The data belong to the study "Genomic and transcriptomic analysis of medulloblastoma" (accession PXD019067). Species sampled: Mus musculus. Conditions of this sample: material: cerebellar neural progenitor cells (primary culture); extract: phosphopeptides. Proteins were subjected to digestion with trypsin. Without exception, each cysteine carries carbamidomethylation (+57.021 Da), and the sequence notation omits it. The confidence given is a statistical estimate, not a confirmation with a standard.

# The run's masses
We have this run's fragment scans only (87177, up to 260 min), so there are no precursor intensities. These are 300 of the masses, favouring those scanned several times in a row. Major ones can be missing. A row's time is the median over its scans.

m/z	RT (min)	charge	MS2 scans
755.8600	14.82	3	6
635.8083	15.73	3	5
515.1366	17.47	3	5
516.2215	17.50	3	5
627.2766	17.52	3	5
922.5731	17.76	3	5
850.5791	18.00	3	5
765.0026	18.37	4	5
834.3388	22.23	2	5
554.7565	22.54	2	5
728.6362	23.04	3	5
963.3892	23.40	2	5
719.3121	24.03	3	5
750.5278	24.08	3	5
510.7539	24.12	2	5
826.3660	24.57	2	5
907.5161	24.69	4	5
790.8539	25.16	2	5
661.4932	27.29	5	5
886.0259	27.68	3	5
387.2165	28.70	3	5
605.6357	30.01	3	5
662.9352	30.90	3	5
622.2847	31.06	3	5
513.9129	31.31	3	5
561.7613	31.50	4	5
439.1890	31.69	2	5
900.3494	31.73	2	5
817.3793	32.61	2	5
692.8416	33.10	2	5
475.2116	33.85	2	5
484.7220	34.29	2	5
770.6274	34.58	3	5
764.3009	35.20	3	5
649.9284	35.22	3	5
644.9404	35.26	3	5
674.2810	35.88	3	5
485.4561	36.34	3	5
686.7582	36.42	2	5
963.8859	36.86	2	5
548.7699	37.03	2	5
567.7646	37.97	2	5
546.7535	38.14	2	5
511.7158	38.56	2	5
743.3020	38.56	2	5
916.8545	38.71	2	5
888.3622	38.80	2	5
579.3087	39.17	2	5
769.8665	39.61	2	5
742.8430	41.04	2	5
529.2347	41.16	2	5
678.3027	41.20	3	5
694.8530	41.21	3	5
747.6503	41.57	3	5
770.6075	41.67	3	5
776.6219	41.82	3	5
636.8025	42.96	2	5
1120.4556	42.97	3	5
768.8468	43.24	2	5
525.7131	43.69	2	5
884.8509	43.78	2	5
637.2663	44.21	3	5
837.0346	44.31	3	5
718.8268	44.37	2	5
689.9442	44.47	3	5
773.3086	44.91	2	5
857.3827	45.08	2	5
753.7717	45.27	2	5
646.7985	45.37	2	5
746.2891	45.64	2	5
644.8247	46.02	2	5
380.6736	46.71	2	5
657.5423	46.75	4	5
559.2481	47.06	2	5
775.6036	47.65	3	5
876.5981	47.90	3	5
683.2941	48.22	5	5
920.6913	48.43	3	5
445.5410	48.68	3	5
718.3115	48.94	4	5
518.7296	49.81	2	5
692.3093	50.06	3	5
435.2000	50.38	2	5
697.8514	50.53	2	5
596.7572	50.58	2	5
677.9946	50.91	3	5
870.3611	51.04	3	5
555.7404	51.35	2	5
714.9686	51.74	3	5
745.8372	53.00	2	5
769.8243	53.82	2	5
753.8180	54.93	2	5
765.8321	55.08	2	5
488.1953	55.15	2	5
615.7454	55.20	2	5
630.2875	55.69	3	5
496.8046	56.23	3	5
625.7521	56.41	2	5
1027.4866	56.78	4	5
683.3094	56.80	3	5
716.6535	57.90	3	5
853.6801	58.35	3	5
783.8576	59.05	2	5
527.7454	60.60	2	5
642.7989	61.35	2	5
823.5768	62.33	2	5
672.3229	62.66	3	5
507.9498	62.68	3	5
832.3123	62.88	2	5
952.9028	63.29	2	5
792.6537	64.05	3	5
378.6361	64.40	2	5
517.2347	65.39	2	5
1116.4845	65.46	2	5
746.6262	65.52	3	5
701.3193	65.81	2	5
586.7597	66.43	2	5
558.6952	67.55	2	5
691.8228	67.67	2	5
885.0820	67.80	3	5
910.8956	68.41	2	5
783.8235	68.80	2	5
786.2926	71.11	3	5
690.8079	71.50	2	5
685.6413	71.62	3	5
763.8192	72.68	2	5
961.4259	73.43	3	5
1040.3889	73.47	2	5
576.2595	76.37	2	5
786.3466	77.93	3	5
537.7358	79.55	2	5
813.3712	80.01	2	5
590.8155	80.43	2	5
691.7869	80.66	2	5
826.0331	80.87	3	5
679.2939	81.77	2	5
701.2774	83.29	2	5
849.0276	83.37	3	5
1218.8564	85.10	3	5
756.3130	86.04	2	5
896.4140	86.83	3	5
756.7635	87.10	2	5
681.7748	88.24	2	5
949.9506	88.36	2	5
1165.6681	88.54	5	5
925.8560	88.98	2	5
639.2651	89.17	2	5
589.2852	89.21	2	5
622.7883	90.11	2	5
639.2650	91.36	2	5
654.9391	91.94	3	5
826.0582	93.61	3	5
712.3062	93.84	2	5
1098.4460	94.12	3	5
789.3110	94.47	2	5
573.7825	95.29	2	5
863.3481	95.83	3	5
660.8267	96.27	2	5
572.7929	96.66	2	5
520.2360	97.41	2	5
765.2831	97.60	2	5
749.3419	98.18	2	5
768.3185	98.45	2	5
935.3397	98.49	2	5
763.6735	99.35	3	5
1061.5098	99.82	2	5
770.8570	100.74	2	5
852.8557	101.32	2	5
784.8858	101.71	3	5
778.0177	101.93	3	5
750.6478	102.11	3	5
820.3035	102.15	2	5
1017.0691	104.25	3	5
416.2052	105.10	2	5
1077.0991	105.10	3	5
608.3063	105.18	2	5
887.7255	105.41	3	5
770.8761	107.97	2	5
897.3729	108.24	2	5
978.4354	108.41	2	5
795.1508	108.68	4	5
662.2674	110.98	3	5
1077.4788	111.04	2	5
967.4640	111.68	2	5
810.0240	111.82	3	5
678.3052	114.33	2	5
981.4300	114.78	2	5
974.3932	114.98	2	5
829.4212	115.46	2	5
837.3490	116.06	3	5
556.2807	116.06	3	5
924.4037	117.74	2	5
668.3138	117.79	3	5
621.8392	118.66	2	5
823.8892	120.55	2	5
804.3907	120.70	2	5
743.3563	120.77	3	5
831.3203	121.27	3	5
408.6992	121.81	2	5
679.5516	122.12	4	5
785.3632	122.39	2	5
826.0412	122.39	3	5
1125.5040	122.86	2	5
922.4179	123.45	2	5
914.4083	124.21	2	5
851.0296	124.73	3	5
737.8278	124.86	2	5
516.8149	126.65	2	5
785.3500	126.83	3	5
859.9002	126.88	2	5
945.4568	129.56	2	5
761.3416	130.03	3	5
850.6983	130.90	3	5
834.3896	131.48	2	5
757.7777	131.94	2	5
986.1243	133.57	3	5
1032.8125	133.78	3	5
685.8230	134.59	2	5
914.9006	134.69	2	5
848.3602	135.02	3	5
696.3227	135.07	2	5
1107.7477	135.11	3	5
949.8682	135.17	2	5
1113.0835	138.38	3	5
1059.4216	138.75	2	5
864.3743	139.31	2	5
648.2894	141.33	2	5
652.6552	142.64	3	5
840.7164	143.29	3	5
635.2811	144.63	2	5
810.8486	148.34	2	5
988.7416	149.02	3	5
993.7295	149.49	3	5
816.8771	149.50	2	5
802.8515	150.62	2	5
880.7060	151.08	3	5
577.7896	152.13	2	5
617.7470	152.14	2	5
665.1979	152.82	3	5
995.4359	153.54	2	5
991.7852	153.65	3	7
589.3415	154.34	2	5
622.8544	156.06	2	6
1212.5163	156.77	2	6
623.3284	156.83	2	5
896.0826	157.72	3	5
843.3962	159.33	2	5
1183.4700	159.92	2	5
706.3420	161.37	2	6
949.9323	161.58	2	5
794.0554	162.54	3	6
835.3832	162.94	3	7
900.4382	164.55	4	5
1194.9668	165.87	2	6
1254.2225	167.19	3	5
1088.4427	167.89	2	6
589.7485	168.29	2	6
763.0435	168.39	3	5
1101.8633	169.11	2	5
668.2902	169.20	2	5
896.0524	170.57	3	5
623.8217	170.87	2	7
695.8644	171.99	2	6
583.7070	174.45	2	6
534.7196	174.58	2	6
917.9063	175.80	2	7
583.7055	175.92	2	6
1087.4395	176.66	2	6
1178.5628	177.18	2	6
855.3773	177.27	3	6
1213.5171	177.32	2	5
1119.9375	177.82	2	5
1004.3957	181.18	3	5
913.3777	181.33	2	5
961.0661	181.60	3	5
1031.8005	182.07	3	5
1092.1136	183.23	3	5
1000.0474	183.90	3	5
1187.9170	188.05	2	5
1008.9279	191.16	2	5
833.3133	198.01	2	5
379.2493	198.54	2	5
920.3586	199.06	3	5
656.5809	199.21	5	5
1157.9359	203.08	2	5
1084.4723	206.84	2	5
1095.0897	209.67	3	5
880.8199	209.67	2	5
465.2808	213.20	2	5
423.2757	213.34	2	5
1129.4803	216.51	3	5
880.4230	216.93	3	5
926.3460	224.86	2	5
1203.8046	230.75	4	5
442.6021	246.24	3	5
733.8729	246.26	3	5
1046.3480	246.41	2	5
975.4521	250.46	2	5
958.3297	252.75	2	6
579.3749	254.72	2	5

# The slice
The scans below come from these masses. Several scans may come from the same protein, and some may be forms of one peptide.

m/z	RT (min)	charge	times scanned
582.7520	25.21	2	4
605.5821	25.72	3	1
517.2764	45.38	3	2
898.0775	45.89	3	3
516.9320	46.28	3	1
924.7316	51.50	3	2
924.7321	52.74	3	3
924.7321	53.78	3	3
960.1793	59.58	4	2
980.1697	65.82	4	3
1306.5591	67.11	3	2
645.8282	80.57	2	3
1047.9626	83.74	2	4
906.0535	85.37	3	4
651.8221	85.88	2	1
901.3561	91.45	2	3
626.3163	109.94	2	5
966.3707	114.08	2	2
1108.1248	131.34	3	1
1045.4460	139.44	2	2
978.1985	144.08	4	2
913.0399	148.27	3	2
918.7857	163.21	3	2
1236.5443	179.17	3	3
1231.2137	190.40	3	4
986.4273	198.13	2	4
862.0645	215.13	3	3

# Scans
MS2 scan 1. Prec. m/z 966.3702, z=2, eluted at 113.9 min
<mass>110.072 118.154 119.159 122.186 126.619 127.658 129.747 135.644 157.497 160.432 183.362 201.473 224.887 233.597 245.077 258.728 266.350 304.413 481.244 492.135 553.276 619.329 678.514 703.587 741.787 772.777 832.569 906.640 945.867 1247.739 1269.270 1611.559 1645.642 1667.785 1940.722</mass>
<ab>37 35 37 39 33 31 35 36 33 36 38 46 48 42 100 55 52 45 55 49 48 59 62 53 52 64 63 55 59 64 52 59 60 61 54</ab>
Peptide call: not identified

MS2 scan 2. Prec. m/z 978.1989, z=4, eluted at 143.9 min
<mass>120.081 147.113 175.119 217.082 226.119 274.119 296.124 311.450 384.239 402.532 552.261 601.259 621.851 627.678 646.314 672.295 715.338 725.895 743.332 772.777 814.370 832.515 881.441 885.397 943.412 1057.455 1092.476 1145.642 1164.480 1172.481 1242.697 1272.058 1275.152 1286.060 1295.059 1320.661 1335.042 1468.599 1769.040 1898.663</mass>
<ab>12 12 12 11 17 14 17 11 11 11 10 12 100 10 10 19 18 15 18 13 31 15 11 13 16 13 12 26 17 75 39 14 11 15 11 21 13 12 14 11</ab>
Peptide call: DREEAAAAENDPES[Phospho]PAEASDHGLPQPPDTSTVSVIVK
Confidence: moderate
Could also be: DREEAAAAENDPESPAEAS[Phospho]DHGLPQPPDTSTVSVIVK - very weak
Too few site-determining ions to place the modification firmly.
Protein: Zinc finger protein 687 (Znf687, Q9D2D7)
Peak labels under the best match: y1 147.113; internal-DT 217.082; internal-PQ 226.119; b5 601.259; y12++ 621.851; b6 672.295; a7 715.338; y14-NH3++ 725.895; b7 743.332; b8 814.370; y8 832.515; b9 943.412; b10 1057.455; y11 1145.642; b11 1172.481; y12 1242.697; y26-H3PO4++ 1320.661

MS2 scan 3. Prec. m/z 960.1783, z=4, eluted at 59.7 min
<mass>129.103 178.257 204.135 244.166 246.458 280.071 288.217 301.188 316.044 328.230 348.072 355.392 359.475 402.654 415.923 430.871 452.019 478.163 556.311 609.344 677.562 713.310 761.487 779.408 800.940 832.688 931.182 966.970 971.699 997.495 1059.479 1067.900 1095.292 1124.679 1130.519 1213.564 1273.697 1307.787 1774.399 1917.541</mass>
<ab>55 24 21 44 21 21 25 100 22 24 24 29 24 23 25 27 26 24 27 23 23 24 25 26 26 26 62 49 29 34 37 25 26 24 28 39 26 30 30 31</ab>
Peptide call: AKPAAQSEEETATS[Phospho]PAASPTPQSAERS[Phospho]PSQEPSAPGK
Confidence: very weak
Could also be: AKPAAQSEEETATS[Phospho]PAASPT[Phospho]PQSAERSPSQEPSAPGK - very weak; AKPAAQSEEETATS[Phospho]PAASPTPQS[Phospho]AERSPSQEPSAPGK - very weak; AKPAAQS[Phospho]EEETATSPAASPTPQSAERS[Phospho]PSQEPSAPGK - very weak
Too few site-determining ions to place the modification firmly.
Protein: Eukaryotic translation initiation factor 3 subunit B (Eif3b, Q8JZQ9), if the peptide is right
Peak labels under the best match: y1-H2O 129.103; y2 204.135; y3 301.188; y6 556.311; y19-H3PO4++ 966.970; y10 997.495; y20++ 1059.479; y22++ 1130.519; b12 1213.564

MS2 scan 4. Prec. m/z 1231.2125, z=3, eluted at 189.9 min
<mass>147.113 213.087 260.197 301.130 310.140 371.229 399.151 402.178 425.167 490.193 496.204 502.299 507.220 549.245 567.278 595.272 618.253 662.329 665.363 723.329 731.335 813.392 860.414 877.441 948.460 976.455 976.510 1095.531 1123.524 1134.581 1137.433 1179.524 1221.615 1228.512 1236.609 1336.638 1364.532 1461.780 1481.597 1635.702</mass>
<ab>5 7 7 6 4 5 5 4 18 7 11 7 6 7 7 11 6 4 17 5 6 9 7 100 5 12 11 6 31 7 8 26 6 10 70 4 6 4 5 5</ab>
Peptide call: GTSVMVTHYFLPPDDAVQS[Phospho]DDDSGTVPDYNQLK
Confidence: strong
Protein: Host cell factor 1 (Hcfc1, Q61191)
Peak labels: y1 147.113; internal-PD 213.087; y2 260.197; internal-HY 301.130; internal-PPD 310.140; y3-NH3 371.229; internal-PDDA 399.151; internal-THY 402.178; internal-PPDD 425.167; internal-PDYN 490.193; internal-PPDDA 496.204; y4 502.299; internal-THYF 549.245; internal-PPDDAV 595.272; internal-PDYNQ 618.253; y5 665.363; internal-PDYNQL 731.335; b8 813.392; y7-NH3 860.414; y7 877.441; a9 948.460; b9 976.455; y8 976.510; a10 1095.531; b10 1123.524; y10 1134.581; y22-H3PO4++ 1179.524; y11 1221.615; y22++ 1228.512; b11 1236.609; y12 1336.638; y15-H3PO4 1635.702

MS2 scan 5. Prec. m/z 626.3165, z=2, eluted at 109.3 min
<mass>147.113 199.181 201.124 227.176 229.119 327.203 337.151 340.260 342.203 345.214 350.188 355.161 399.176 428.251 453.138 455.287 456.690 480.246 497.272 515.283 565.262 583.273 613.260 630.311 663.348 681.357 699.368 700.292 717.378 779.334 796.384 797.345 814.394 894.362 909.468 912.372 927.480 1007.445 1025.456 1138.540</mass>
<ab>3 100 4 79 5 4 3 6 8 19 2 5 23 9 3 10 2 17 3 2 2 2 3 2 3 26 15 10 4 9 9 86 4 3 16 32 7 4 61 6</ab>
Peptide call: LLLDPSST[Phospho]PTK
Confidence: strong
Could also be: LLLDPSS[Phospho]TPTK - very weak
Too few site-determining ions to place the modification firmly.
Protein: Ragulator complex protein LAMTOR1 (Lamtor1, Q9CQ22)
Peak labels under the best match: y1 147.113; a2 199.181; internal-LD-CO 201.124; b2 227.176; internal-LD 229.119; y3-H2O 327.203; b3 340.260; internal-LLD 342.203; y3 345.214; y7-H3PO4++ 350.188; y7++ 399.176; y4-H3PO4 428.251; internal-PSST[Phospho] 453.138; b4 455.287; y8++ 456.690; y5-H3PO4 515.283; y5 613.260; y7-H3PO4 699.368; y6 700.292; y7-H2O 779.334; y7 797.345; y8-H3PO4 814.394; y8-H2O 894.362; y8 912.372; y9-H3PO4 927.480; y9-H2O 1007.445; y9 1025.456; y10 1138.540

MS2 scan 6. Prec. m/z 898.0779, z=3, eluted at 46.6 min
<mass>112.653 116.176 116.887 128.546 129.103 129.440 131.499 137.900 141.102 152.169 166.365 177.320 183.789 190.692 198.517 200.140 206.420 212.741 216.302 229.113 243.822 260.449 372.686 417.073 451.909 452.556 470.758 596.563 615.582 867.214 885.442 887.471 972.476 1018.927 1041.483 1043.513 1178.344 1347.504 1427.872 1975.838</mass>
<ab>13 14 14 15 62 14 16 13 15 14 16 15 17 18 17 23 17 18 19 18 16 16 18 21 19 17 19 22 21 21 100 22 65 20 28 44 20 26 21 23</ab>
Peptide call: AKPAAQSEEETATS[Phospho]PAASPTPQSAER
Confidence: weak
Could also be: AKPAAQSEEETAT[Phospho]SPAASPTPQSAER - very weak
Too few site-determining ions to place the modification firmly.
Protein: Eukaryotic translation initiation factor 3 subunit B (Eif3b, Q8JZQ9), if the peptide is right
Peak labels under the best match: b2 200.140; y8 885.442; y9 972.476; b10 1041.483; y10 1043.513

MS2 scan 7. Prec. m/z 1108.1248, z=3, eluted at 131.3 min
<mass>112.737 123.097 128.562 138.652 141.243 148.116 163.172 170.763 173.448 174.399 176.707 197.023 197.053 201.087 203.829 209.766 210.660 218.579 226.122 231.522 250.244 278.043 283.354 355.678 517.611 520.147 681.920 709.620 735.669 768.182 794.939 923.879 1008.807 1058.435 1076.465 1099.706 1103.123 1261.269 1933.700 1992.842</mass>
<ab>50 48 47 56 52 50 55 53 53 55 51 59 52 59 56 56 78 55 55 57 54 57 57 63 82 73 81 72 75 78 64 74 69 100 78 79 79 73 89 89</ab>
Peptide call: unidentified

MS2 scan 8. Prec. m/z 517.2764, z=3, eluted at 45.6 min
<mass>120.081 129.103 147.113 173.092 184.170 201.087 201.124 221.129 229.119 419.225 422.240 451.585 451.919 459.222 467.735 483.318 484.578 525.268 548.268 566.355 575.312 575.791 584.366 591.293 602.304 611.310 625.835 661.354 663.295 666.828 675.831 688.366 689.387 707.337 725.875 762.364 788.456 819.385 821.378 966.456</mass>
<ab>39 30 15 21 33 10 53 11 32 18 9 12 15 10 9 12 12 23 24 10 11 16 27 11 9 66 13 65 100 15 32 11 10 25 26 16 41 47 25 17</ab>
Peptide call: DLTDAFLAEVEKAK
Confidence: weak
Protein: Cytochrome P450 2D26 (Cyp2d26, Q8CIM7), if the peptide is right
Peak labels: F immonium 120.081; y1-H2O 129.103; y1 147.113; a2 201.124; b2 229.119; y12++ 661.354; b6 663.295

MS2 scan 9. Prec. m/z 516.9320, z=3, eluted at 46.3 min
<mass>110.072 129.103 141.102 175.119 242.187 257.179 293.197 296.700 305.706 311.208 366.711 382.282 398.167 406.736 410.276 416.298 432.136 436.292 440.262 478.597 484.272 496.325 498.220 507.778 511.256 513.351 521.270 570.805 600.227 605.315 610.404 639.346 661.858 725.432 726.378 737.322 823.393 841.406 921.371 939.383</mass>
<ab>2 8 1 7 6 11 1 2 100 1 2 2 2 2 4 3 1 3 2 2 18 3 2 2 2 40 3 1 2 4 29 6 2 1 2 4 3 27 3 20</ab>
Peptide call: KLS[Phospho]VGGDSDPPLKR
Confidence: very strong
Protein: Zinc finger CCCH domain-containing protein 11A (Zc3h11a, Q6NZF1)
Peak labels: y1 175.119; b2 242.187; y4++ 257.179; y5++ 305.706; b3-H3PO4 311.208; y7++ 406.736; b4-H3PO4 410.276; y3 416.298; internal-PPLK 436.292; precursor-H3PO4+++ 484.272; y4-NH3 496.325; precursor-NH3+++ 511.256; y4 513.351; y10++ 521.270; y11++ 570.805; y12-H3PO4++ 605.315; y5 610.404; b7-H3PO4 639.346; y13-H3PO4++ 661.858; y6 725.432; b8-H3PO4 726.378; b7 737.322; b9-H3PO4 841.406; b9-H2O 921.371; b9 939.383

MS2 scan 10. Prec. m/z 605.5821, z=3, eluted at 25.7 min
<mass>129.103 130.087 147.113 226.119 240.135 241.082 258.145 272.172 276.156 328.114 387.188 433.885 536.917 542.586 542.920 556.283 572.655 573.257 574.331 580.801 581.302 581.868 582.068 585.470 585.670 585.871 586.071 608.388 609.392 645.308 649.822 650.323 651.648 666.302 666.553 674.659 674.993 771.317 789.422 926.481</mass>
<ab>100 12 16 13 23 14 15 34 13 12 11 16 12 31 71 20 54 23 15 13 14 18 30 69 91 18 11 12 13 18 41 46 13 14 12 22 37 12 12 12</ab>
Peptide call: [Gln->pyro-Glu]-QESCS[Phospho]PHHSQGLTQR
Confidence: strong
Protein: Zinc finger protein 687 (Znf687, Q9D2D7)
Peak labels: b2 241.082; b3 328.114; y5 574.331; y10++ 580.801; y10++ 13C 581.302; y7 789.422; y8 926.481

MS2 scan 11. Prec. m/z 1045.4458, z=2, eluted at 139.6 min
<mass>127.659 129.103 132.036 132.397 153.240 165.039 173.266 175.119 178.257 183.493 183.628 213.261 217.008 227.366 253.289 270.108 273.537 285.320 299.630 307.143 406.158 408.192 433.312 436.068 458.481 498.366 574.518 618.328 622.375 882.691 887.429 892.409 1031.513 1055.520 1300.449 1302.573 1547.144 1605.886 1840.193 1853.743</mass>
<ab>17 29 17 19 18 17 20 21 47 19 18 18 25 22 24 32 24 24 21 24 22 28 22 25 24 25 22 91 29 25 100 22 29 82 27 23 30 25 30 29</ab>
Peptide call: SDPEGGDS[Phospho]PLPAPGDPLTCK
Confidence: strong
Protein: Zinc finger protein 687 (Znf687, Q9D2D7)
Peak labels: y1-H2O 129.103; internal-PGD 270.108; y2 307.143; y3 408.192; y5 618.328; y8 887.429; y10 1055.520

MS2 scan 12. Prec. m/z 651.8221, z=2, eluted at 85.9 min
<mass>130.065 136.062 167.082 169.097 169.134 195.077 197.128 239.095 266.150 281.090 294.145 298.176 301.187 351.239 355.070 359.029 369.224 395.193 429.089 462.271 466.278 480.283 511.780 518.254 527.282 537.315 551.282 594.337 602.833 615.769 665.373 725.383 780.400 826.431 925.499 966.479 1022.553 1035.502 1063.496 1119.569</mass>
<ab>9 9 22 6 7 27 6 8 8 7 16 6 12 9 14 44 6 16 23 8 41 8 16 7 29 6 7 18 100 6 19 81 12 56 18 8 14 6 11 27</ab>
Peptide call: LS[Phospho]PVTPTPEGPK
Confidence: very strong
Protein: Zinc finger protein 687 (Znf687, Q9D2D7)
Peak labels: internal-PV-CO 169.134; internal-PV 197.128; b2 281.090; internal-PVT 298.176; y3 301.187; b5-H3PO4 480.283; y10++ 511.780; y5 527.282; precursor-H3PO4++ 602.833; y7 725.383; y8 826.431; y9 925.499; y10 1022.553

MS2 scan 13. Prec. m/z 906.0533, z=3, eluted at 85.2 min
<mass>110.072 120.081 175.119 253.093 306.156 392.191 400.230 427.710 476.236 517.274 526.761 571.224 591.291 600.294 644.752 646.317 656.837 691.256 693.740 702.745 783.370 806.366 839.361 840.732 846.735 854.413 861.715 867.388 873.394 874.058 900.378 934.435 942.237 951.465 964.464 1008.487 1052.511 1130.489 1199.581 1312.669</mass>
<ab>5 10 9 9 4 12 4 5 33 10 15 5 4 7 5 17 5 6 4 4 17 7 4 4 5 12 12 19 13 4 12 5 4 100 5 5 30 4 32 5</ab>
Peptide call: NSS[Phospho]PRS[Phospho]PTNSSEIFTPAHEENVR
Confidence: weak
Could also be: NS[Phospho]SPRS[Phospho]PTNSSEIFTPAHEENVR - very weak; NS[Phospho]S[Phospho]PRSPTNSSEIFTPAHEENVR - very weak
Too few site-determining ions to place the modification firmly.
Protein: Mapk-regulated corepressor-interacting protein 1 (Mcrip1, Q3UGS4)
Peak labels under the best match: H immonium 110.072; F immonium 120.081; y1 175.119; internal-PAH 306.156; y6++ 392.191; y7++ 427.710; y8++ 476.236; y4 517.274; y9++ 526.761; y10-H2O++ 591.291; y10++ 600.294; y5 646.317; y11++ 656.837; b6-H3PO4 691.256; b12-H2O++ 693.740; b12++ 702.745; y6 783.370; y7 854.413; precursor-H3PO4+++ 873.394; precursor-NH3+++ 900.378; y8-NH3 934.435; y8 951.465; y17++ 964.464; y9 1052.511; y10 1199.581; y11 1312.669

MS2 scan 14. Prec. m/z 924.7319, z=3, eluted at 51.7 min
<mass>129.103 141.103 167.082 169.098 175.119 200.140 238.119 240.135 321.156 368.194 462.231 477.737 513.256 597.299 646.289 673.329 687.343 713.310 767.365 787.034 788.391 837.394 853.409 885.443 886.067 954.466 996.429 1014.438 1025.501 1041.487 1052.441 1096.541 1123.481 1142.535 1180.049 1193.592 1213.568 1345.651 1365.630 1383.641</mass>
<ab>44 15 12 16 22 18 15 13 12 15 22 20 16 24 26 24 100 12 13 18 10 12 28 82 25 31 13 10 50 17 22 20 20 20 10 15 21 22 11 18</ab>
Peptide call: AKPAAQSEEETATS[Phospho]PAAS[Phospho]PTPQSAER
Confidence: strong
Could also be: AKPAAQSEEETAT[Phospho]SPAAS[Phospho]PTPQSAER - very weak
Too few site-determining ions to place the modification firmly.
Protein: Eukaryotic translation initiation factor 3 subunit B (Eif3b, Q8JZQ9)
Peak labels under the best match: internal-PA-CO 141.103; internal-PA 169.098; y1 175.119; b2 200.140; internal-PAA 240.135; internal-PAAQ 368.194; y4 462.231; y9-H3PO4++ 477.737; y10-H3PO4++ 513.256; y12-H3PO4++ 597.299; y12++ 646.289; y6 687.343; y7 788.391; y8 885.443; y9-H3PO4 954.466; y10-H3PO4 1025.501; b10 1041.487; y9 1052.441; y11-H3PO4 1096.541; y10 1123.481; b11 1142.535; y12-H3PO4 1193.592; b12 1213.568; b14-H3PO4 1383.641

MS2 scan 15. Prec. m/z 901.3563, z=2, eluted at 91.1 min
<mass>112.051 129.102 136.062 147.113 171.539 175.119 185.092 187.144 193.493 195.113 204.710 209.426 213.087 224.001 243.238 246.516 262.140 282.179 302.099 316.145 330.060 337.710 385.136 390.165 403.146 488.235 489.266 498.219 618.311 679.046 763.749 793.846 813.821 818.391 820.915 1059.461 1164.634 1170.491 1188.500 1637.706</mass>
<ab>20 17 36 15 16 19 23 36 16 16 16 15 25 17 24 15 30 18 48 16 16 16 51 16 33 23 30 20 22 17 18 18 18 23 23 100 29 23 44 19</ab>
Peptide call: DGETLEGS[Phospho]DAEENLDK
Confidence: very strong
Protein: Chromodomain-helicase-DNA-binding protein 7 (Chd7, A2AJK6)
Peak labels: y1-H2O 129.102; y1 147.113; y2 262.140; b3 302.099; b4-H2O 385.136; b4 403.146; y4 489.266; b5-H2O 498.219; y5 618.311; y7 818.391; y10-H3PO4 1059.461; y11-H3PO4 1188.500

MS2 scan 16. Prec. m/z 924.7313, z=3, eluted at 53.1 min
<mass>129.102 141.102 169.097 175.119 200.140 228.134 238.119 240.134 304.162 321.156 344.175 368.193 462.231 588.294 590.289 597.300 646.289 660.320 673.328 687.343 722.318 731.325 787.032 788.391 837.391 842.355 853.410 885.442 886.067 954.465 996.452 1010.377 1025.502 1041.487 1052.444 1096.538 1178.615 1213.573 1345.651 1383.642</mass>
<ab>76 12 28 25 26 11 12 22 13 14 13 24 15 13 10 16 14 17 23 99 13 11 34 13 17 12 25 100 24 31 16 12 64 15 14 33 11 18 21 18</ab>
The same precursor as scan 14. Recurring here: scan 14's b12, y1, y4, y6, y7, y8, y9 and y12++.
Peptide call: AKPAAQSEEETATS[Phospho]PAAS[Phospho]PTPQSAER
Confidence: strong
Could also be: AKPAAQSEEETAT[Phospho]SPAAS[Phospho]PTPQSAER - very weak
Too few site-determining ions to place the modification firmly.
Protein: Eukaryotic translation initiation factor 3 subunit B (Eif3b, Q8JZQ9)
Peak labels under the best match: internal-PA-CO 141.102; internal-PA 169.097; y1 175.119; b2 200.140; internal-PAA 240.134; y2 304.162; y6++ 344.175; internal-PAAQ 368.193; y4 462.231; y5 590.289; y12-H3PO4++ 597.300; y12++ 646.289; y6 687.343; y14-H3PO4++ 731.325; y7 788.391; y8 885.442; y9-H3PO4 954.465; y10-H3PO4 1025.502; b10 1041.487; y9 1052.444; y11-H3PO4 1096.538; b12 1213.573; b14-H3PO4 1383.642

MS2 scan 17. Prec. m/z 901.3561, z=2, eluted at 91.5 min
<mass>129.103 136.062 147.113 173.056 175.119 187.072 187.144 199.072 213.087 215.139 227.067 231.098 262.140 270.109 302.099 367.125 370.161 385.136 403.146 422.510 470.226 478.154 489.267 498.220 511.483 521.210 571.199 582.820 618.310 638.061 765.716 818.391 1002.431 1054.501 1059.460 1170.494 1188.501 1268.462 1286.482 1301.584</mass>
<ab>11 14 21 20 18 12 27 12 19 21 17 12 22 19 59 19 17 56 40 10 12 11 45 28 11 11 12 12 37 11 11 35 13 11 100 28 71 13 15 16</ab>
The same precursor as scan 15 and at about the same time. Recurring here: scan 15's b3, b4, y1, y2, y4, y5 and y7.
Peptide call: DGETLEGS[Phospho]DAEENLDK
Confidence: very strong
Protein: Chromodomain-helicase-DNA-binding protein 7 (Chd7, A2AJK6)
Peak labels: y1-H2O 129.103; y1 147.113; b2 173.056; internal-GE 187.072; internal-TL-CO 187.144; internal-ET-H2O 213.087; internal-TL 215.139; internal-ET 231.098; y2 262.140; b3 302.099; b4-H2O 385.136; b4 403.146; y4 489.267; b5-H2O 498.220; y5 618.310; y7 818.391; y9-H3PO4 1002.431; y10-H3PO4 1059.460; y11-H3PO4 1188.501; y11-H2O 1268.462; y11 1286.482; y12-H3PO4 1301.584

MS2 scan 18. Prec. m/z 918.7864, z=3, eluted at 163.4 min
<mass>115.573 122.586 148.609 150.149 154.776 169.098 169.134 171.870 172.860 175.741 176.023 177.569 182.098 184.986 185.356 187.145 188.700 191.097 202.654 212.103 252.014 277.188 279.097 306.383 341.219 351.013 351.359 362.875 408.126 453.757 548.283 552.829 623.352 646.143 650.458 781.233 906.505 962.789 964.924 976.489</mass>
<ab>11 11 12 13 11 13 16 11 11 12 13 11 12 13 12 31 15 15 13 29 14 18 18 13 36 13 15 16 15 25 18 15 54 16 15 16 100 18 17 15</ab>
Peptide call: YDIPATAATATS[Phospho]PTPNPVPSVPANPPK
Confidence: very weak
Could also be: YDIPATAATATSPT[Phospho]PNPVPSVPANPPK - very weak
Too few site-determining ions to place the modification firmly.
Protein: Host cell factor 1 (Hcfc1, Q61191), if the peptide is right
Peak labels under the best match: y2++ 122.586; b2 279.097; y3 341.219; y9++ 453.757; y6 623.352; y9 906.505; y19++ 976.489

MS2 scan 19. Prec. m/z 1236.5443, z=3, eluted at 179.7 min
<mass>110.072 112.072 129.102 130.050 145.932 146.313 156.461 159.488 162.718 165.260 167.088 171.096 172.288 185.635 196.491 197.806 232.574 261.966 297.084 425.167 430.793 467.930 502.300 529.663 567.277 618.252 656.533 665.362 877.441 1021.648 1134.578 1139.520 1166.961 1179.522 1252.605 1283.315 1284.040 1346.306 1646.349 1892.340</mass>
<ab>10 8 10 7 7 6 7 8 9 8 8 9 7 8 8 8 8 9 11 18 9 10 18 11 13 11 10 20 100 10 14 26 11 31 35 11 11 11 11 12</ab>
Peptide call: GTSVM[Oxidation]VTHYFLPPDDAVQS[Phospho]DDDSGTVPDYNQLK
Confidence: very weak
Could also be: GTSVM[Oxidation]VTHYFLPPDDAVQSDDDS[Phospho]GTVPDYNQLK - very weak
Too few site-determining ions to place the modification firmly.
Protein: Host cell factor 1 (Hcfc1, Q61191), if the peptide is right
Peak labels under the best match: H immonium 110.072; y1-H2O 129.102; internal-PPDD 425.167; y4 502.300; internal-PDYNQ 618.252; y5 665.362; y7 877.441; y10 1134.578; b10 1139.520; y22-H3PO4++ 1179.522; b11 1252.605

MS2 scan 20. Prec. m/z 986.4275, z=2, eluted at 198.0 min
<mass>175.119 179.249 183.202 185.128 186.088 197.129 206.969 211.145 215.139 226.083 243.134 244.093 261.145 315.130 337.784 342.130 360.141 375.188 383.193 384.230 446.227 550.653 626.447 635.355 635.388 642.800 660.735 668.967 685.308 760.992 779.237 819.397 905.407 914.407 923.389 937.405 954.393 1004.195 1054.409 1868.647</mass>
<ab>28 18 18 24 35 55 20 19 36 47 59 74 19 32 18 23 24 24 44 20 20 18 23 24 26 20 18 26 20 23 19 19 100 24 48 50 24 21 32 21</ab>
Peptide call: IT[Phospho]VNGDSSAETEELANEI
Confidence: weak
Could also be: ITVNGDSS[Phospho]AETEELANEI - very weak; ITVNGDS[Phospho]SAETEELANEI - very weak
Too few site-determining ions to place the modification firmly.
Protein: N-alpha-acetyltransferase 15, NatA auxiliary subunit (Naa15, Q80UM3)
Peak labels under the best match: b2-H3PO4 197.129; y2-H2O 243.134; y2 261.145; y3 375.188; y4 446.227; b10 1054.409

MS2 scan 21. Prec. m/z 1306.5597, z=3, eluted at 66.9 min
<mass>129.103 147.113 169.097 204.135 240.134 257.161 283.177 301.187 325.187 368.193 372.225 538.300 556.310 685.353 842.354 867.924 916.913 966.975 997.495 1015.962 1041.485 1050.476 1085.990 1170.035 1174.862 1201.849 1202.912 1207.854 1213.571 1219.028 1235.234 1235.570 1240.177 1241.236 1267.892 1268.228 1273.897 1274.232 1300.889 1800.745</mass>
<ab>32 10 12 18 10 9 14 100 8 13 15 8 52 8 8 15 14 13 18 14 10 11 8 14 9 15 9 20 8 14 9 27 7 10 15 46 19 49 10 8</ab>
Relative to scan 14, this peptide measures about 1145.48 Da heavier. Shared peaks include that scan's b10 and b12. Shifted by that mass, divided by the ion's charge: that scan's y12++ to 1219.028 (y23++ here).
Peptide call: AKPAAQSEEETATS[Phospho]PAAS[Phospho]PTPQSAERS[Phospho]PSQEPSAPGK
Confidence: moderate
Could also be: AKPAAQSEEETATS[Phospho]PAAS[Phospho]PTPQS[Phospho]AERSPSQEPSAPGK - very weak
Too few site-determining ions to place the modification firmly.
Protein: Eukaryotic translation initiation factor 3 subunit B (Eif3b, Q8JZQ9)
Peak labels under the best match: y1-H2O 129.103; y1 147.113; internal-PA 169.097; y2 204.135; internal-PAA 240.134; y3-H2O 283.177; y3 301.187; internal-PAAQ 368.193; y4 372.225; y6-H2O 538.300; y6 556.310; y7 685.353; y17-H3PO4++ 867.924; y17++ 916.913; y19-H3PO4++ 966.975; y10 997.495; y19++ 1015.962; b10 1041.485; y20-H3PO4++ 1050.476; y21-H3PO4++ 1085.990; y23-H3PO4++ 1170.035; b12 1213.571; y23++ 1219.028; y35+++ 1240.177; precursor-H3PO4+++ 1273.897; precursor-H3PO4+++ 13C 1274.232; precursor-NH3+++ 1300.889

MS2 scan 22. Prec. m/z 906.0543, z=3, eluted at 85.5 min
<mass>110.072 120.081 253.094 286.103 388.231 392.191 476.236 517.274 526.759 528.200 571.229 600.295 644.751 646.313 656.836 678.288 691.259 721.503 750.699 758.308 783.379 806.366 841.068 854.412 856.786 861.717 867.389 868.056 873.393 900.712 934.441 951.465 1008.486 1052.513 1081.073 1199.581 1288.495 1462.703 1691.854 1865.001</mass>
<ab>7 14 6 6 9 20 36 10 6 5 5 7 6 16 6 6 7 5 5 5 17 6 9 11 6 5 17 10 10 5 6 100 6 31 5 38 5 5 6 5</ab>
Peptide call: NSS[Phospho]PRS[Phospho]PTNSSEIFTPAHEENVR
Confidence: weak
Could also be: NS[Phospho]SPRS[Phospho]PTNSSEIFTPAHEENVR - very weak; NS[Phospho]S[Phospho]PRSPTNSSEIFTPAHEENVR - very weak
Too few site-determining ions to place the modification firmly.
Protein: Mapk-regulated corepressor-interacting protein 1 (Mcrip1, Q3UGS4), if the peptide is right
Peak labels under the best match: H immonium 110.072; F immonium 120.081; y3 388.231; y6++ 392.191; y8++ 476.236; y4 517.274; y9++ 526.759; y10++ 600.295; y5 646.313; y11++ 656.836; internal-PAHEEN 678.288; b6-H3PO4 691.259; y6 783.379; y7 854.412; precursor-H3PO4+++ 873.393; y8-NH3 934.441; y8 951.465; y9 1052.513; y10 1199.581

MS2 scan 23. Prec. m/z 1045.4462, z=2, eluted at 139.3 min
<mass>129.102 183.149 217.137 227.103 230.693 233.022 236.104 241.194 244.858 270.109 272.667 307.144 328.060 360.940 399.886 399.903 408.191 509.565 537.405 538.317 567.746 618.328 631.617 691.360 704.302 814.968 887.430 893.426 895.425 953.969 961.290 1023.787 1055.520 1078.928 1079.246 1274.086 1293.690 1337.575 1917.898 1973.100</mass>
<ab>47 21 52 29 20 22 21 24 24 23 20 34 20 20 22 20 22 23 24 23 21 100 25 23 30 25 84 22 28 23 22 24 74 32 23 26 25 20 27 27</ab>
The same precursor as scan 11 and at about the same time. Recurring here: that scan's y2, y3, y5, y8 and y10.
Peptide call: SDPEGGDS[Phospho]PLPAPGDPLTCK
Confidence: strong
Protein: Zinc finger protein 687 (Znf687, Q9D2D7)
Peak labels: y1-H2O 129.102; internal-PGD 270.109; y2 307.144; y3 408.191; y5 618.328; y8 887.430; y18-H3PO4++ 895.425; y10 1055.520

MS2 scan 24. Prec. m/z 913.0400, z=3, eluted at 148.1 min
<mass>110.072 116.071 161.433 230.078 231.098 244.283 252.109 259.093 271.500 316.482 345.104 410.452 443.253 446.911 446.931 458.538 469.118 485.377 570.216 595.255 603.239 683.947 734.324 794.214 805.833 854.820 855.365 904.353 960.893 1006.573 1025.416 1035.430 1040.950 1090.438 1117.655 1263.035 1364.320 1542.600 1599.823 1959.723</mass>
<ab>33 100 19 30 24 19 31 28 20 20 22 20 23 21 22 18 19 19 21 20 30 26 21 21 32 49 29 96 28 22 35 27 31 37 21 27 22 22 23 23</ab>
Peptide call: HNS[Phospho]MEDHKEVYEEVIEEVDNDP
Confidence: very strong
Protein: Intraflagellar transport protein 140 homolog (Ift140, E9PY46)
Peak labels: H immonium 110.072; y1 116.071; internal-DN 230.078; y2 231.098; b2 252.109; internal-EE 259.093; internal-DND 345.104; b10-H3PO4++ 595.255; b6 794.214; b13-H3PO4++ 805.833; b13++ 854.820; b14-H3PO4++ 855.365; b14++ 904.353; b15++ 960.893; b16++ 1025.416; b17-H3PO4++ 1040.950; b9-H3PO4 1090.438

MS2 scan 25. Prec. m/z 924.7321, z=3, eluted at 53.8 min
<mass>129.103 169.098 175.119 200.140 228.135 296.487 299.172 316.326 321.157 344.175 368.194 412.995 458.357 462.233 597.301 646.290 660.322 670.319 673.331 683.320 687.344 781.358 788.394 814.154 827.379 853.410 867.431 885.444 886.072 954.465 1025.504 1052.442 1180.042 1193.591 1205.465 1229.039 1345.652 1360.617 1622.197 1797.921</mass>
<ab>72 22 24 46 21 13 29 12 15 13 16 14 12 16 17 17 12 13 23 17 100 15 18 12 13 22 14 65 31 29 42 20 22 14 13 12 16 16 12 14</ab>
Peptide call: AKPAAQSEEETATS[Phospho]PAAS[Phospho]PTPQSAER
Confidence: weak
Could also be: AKPAAQS[Phospho]EEETATSPAAS[Phospho]PTPQSAER - very weak; AKPAAQSEEET[Phospho]ATSPAAS[Phospho]PTPQSAER - very weak; AKPAAQSEEETAT[Phospho]SPAAS[Phospho]PTPQSAER - very weak
Too few site-determining ions to place the modification firmly.
Protein: Eukaryotic translation initiation factor 3 subunit B (Eif3b, Q8JZQ9)
Peak labels under the best match: internal-PA 169.098; y1 175.119; b2 200.140; y6++ 344.175; internal-PAAQ 368.194; y4 462.233; y12-H3PO4++ 597.301; y12++ 646.290; y6-NH3 670.319; y6 687.344; y7 788.394; y8-H2O 867.431; y8 885.444; y9-H3PO4 954.465; y10-H3PO4 1025.504; y9 1052.442; y12-H3PO4 1193.591

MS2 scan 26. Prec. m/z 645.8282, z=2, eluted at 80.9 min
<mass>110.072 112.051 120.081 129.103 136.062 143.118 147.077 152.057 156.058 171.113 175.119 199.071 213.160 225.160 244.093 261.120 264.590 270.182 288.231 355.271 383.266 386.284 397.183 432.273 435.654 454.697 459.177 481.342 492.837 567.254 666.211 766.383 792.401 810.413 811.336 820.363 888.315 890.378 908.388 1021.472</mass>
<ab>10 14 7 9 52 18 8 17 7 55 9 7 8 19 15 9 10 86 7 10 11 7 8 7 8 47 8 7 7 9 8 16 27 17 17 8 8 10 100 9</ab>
Peptide call: AVVLPGGNATS[Phospho]PK
Confidence: moderate
Could also be: AVVLPGGNAT[Phospho]SPK - very weak
Too few site-determining ions to place the modification firmly.
Protein: Zinc finger protein 687 (Znf687, Q9D2D7)
Peak labels under the best match: y1-H2O 129.103; a2 143.118; b2 171.113; internal-VL 213.160; b3 270.182; a4 355.271; b4 383.266; internal-PGGNA 397.183; y9++ 454.697; y9-H3PO4 810.413; y8 811.336; y9-H2O 890.378; y9 908.388; y10 1021.472

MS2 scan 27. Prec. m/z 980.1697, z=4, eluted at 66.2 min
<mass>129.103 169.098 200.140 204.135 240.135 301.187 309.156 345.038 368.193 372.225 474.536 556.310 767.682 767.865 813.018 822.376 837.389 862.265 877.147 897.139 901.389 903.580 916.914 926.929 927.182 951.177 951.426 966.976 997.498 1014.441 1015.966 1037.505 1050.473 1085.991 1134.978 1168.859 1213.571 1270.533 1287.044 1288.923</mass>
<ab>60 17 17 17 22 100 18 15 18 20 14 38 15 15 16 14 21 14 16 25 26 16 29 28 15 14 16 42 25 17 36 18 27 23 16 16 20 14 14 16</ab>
Relative to scan 16, the neutral mass is about 1145.48 Da heavier. Shared peaks include scan 16's b2 and b12. Moved by the same mass, divided by the ion's charge: that scan's y6++ to 916.914 (y17++ here).
Peptide call: AKPAAQSEEETATS[Phospho]PAAS[Phospho]PTPQSAERS[Phospho]PSQEPSAPGK
Confidence: weak
Could also be: AKPAAQSEEETATS[Phospho]PAAS[Phospho]PTPQS[Phospho]AERSPSQEPSAPGK - very weak; AKPAAQS[Phospho]EEETATSPAAS[Phospho]PTPQSAERS[Phospho]PSQEPSAPGK - very weak
Too few site-determining ions to place the modification firmly.
Protein: Eukaryotic translation initiation factor 3 subunit B (Eif3b, Q8JZQ9), if the peptide is right
Peak labels under the best match: y1-H2O 129.103; internal-PA 169.098; b2 200.140; y2 204.135; internal-PAA 240.135; y3 301.187; internal-PAAQ 368.193; y4 372.225; y6 556.310; y23+++ 813.018; y17++ 916.914; y19-H3PO4++ 966.976; y10 997.498; y19++ 1015.966; y20-H3PO4++ 1050.473; y21-H3PO4++ 1085.991; y21++ 1134.978; b12 1213.571

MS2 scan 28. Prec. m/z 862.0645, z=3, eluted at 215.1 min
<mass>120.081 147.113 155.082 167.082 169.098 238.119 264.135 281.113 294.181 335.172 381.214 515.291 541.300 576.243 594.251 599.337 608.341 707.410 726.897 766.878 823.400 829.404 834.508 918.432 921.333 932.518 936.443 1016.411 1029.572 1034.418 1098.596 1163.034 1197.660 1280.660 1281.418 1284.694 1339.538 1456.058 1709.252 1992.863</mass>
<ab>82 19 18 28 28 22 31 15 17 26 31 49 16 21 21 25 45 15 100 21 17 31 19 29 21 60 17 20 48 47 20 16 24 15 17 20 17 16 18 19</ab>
Peptide call: GPGSS[Phospho]PETAGIPASVS[Phospho]PPQVAGVSFK
Confidence: moderate
Could also be: GPGS[Phospho]SPETAGIPASVS[Phospho]PPQVAGVSFK - very weak
Too few site-determining ions to place the modification firmly.
Protein: Zinc finger protein 687 (Znf687, Q9D2D7)
Peak labels under the best match: F immonium 120.081; y1 147.113; b2 155.082; internal-PA 169.098; y2 294.181; y3 381.214; y10++ 515.291; b7-H3PO4 594.251; y12-H3PO4++ 599.337; y6 608.341; y7 707.410; y15-H3PO4++ 726.897; y15-H2O++ 766.878; precursor-H3PO4+++ 829.404; b10 921.333; y9 932.518; b11-H3PO4 936.443; b11-H2O 1016.411; y10 1029.572; b11 1034.418; y11-H3PO4 1098.596; y12-H3PO4 1197.660; y13-H3PO4 1284.694

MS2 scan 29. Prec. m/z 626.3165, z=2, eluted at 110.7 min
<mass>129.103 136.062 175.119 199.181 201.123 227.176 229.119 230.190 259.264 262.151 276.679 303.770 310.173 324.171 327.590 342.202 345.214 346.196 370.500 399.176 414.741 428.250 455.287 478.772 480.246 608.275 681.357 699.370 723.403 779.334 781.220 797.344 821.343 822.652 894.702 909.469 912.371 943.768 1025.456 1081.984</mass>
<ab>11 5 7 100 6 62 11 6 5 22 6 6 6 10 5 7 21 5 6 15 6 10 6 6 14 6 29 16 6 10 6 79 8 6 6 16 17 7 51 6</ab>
Same precursor as scan 5. Shared peaks include scan 5's b2, b4, y3, y7, y7++, y8 and y9.
Peptide call: LLLDPSST[Phospho]PTK
Confidence: strong
Could also be: LLLDPSS[Phospho]TPTK - very weak
Too few site-determining ions to place the modification firmly.
Protein: Ragulator complex protein LAMTOR1 (Lamtor1, Q9CQ22)
Peak labels under the best match: y1-H2O 129.103; a2 199.181; internal-LD-CO 201.123; b2 227.176; internal-LD 229.119; internal-LLD 342.202; y3 345.214; y7++ 399.176; y4-H3PO4 428.250; b4 455.287; y7-H3PO4 699.370; y7-H2O 779.334; y7 797.344; y8 912.371; y9 1025.456

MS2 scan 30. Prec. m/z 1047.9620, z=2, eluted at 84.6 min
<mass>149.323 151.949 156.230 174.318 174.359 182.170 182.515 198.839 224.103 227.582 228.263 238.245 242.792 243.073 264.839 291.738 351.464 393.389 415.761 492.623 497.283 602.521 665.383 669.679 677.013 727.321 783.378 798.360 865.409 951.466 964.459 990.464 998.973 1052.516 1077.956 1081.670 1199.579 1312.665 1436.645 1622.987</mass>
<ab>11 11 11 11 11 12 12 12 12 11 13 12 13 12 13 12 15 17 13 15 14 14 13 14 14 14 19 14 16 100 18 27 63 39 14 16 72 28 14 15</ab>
Peptide call: S[Phospho]PTNSSEIFTPAHEENVR
Confidence: strong
Protein: Mapk-regulated corepressor-interacting protein 1 (Mcrip1, Q3UGS4)
Peak labels: y6 783.378; b8-H3PO4 798.360; y15++ 865.409; y8 951.466; y17++ 964.459; precursor-H3PO4++ 998.973; y9 1052.516; y10 1199.579; y11 1312.665

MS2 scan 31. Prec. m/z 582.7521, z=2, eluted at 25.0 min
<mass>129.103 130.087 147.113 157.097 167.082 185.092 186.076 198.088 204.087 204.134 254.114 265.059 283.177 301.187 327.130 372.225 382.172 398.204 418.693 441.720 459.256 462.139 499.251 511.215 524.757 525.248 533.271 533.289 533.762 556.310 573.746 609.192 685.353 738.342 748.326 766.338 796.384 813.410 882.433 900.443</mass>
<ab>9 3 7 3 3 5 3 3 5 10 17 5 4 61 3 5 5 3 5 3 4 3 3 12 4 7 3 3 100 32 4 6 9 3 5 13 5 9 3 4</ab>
Peptide call: S[Phospho]PSQEPSAPGK
Confidence: very strong
Protein: Eukaryotic translation initiation factor 3 subunit B (Eif3b, Q8JZQ9)
Peak labels: y1-H2O 129.103; y1-NH3 130.087; y1 147.113; internal-PS-CO 157.097; b2-H3PO4 167.082; internal-PS 185.092; y2 204.134; b3-H3PO4 254.114; b2 265.059; y3-H2O 283.177; y3 301.187; y4 372.225; b4-H3PO4 382.172; y8-H2O++ 398.204; y9-H2O++ 441.720; y5 459.256; b4-H2O 462.139; y10++ 499.251; b5-H3PO4 511.215; precursor-H3PO4++ 533.762; y6 556.310; precursor-H2O++ 573.746; b5 609.192; y7 685.353; b8-H3PO4 766.338; y8-NH3 796.384; y8 813.410; y9-H2O 882.433; y9 900.443

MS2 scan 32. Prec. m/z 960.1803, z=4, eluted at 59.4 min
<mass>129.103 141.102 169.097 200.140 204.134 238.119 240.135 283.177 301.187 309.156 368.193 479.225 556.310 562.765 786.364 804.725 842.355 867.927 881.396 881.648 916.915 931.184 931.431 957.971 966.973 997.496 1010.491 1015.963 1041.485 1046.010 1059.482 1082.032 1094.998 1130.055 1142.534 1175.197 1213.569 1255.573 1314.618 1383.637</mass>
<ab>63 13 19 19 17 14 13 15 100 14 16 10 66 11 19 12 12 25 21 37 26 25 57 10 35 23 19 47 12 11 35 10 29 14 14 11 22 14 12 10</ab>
Compared with scan 14, this peptide measures about 1065.52 Da heavier. Recurring here: that scan's b2, b10, b11 and b12.
Peptide call: AKPAAQSEEETATS[Phospho]PAASPTPQSAERS[Phospho]PSQEPSAPGK
Confidence: moderate
Could also be: AKPAAQSEEETATS[Phospho]PAASPTPQS[Phospho]AERSPSQEPSAPGK - very weak
Too few site-determining ions to place the modification firmly.
Protein: Eukaryotic translation initiation factor 3 subunit B (Eif3b, Q8JZQ9)
Peak labels under the best match: y1-H2O 129.103; internal-PA-CO 141.102; internal-PA 169.097; b2 200.140; y2 204.134; internal-PAA 240.135; y3-H2O 283.177; y3 301.187; internal-PAAQ 368.193; y6 556.310; b11-H2O++ 562.765; y23+++ 786.364; y17-H3PO4++ 867.927; y17++ 916.915; y19-H3PO4++ 966.973; y10 997.496; y20-H3PO4++ 1010.491; y19++ 1015.963; b10 1041.485; y21-H3PO4++ 1046.010; y20++ 1059.482; y21++ 1094.998; y23-H3PO4++ 1130.055; b11 1142.534; b12 1213.569; b13 1314.618; b14-H3PO4 1383.637

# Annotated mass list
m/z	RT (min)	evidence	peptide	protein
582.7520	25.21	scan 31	S[Phospho]PSQEPSAPGK	Eif3b
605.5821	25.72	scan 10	[Gln->pyro-Glu]-QESCS[Phospho]PHHSQGLTQR	Znf687
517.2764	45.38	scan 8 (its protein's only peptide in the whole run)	DLTDAFLAEVEKAK (only a guess)	Cyp2d26, if the peptide is right (rests on one peptide)
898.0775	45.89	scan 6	AKPAAQSEEETATS[Phospho]PAASPTPQSAER (only a guess)	Eif3b, if the peptide is right
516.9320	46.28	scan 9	KLS[Phospho]VGGDSDPPLKR	Zc3h11a
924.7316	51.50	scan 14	AKPAAQSEEETATS[Phospho]PAAS[Phospho]PTPQSAER (site uncertain)	Eif3b
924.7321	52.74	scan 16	AKPAAQSEEETATS[Phospho]PAAS[Phospho]PTPQSAER (site uncertain)	Eif3b
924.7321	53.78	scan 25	AKPAAQSEEETATS[Phospho]PAAS[Phospho]PTPQSAER (site uncertain)	Eif3b
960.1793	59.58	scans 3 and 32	AKPAAQSEEETATS[Phospho]PAASPTPQSAERS[Phospho]PSQEPSAPGK (site uncertain)	Eif3b
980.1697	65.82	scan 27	AKPAAQSEEETATS[Phospho]PAAS[Phospho]PTPQSAERS[Phospho]PSQEPSAPGK (uncertain)	Eif3b, if the peptide is right
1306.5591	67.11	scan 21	AKPAAQSEEETATS[Phospho]PAAS[Phospho]PTPQSAERS[Phospho]PSQEPSAPGK (site uncertain)	Eif3b
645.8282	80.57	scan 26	AVVLPGGNATS[Phospho]PK (site uncertain)	Znf687
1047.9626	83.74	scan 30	S[Phospho]PTNSSEIFTPAHEENVR	Mcrip1
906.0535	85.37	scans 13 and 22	NSS[Phospho]PRS[Phospho]PTNSSEIFTPAHEENVR (site uncertain)	Mcrip1
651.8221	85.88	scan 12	LS[Phospho]PVTPTPEGPK	Znf687
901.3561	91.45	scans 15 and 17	DGETLEGS[Phospho]DAEENLDK	Chd7
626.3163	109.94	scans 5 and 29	LLLDPSST[Phospho]PTK (site uncertain)	Lamtor1
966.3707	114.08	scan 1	unassigned	-
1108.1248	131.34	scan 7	unassigned	-
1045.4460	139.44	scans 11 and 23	SDPEGGDS[Phospho]PLPAPGDPLTCK	Znf687
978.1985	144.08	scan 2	DREEAAAAENDPES[Phospho]PAEASDHGLPQPPDTSTVSVIVK (site uncertain)	Znf687
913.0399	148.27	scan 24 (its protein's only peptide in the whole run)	HNS[Phospho]MEDHKEVYEEVIEEVDNDP	Ift140 (rests on one peptide)
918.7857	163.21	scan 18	YDIPATAATATS[Phospho]PTPNPVPSVPANPPK (only a guess)	Hcfc1, if the peptide is right
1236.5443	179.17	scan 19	GTSVM[Oxidation]VTHYFLPPDDAVQS[Phospho]DDDSGTVPDYNQLK (only a guess)	Hcfc1, if the peptide is right
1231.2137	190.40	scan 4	GTSVMVTHYFLPPDDAVQS[Phospho]DDDSGTVPDYNQLK	Hcfc1
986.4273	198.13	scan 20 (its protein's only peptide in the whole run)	IT[Phospho]VNGDSSAETEELANEI (site uncertain)	Naa15 (rests on one peptide)
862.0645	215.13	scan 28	GPGSS[Phospho]PETAGIPASVS[Phospho]PPQVAGVSFK (site uncertain)	Znf687

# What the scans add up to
- Scans 2, 10, 11, 12, 23, 26 and 28: 6 peptides of Zinc finger protein 687 (Znf687, Q9D2D7). These scans cover residues 53-89, 224-264, 373-384, 423-435 and 1184-1203 of its 1237 residues.
- Scans 13 and 30: 2 peptides of Mapk-regulated corepressor-interacting protein 1 (Mcrip1, Q3UGS4). These scans cover residues 16-38 of its 97 residues. Scan 22 may belong here too.
- Scans 14, 16, 21, 25, 31 and 32: 3 peptides of Eukaryotic translation initiation factor 3 subunit B (Eif3b, Q8JZQ9). These scans cover residues 62-98 of its 803 residues. Scans 3, 6 and 27 may belong here too.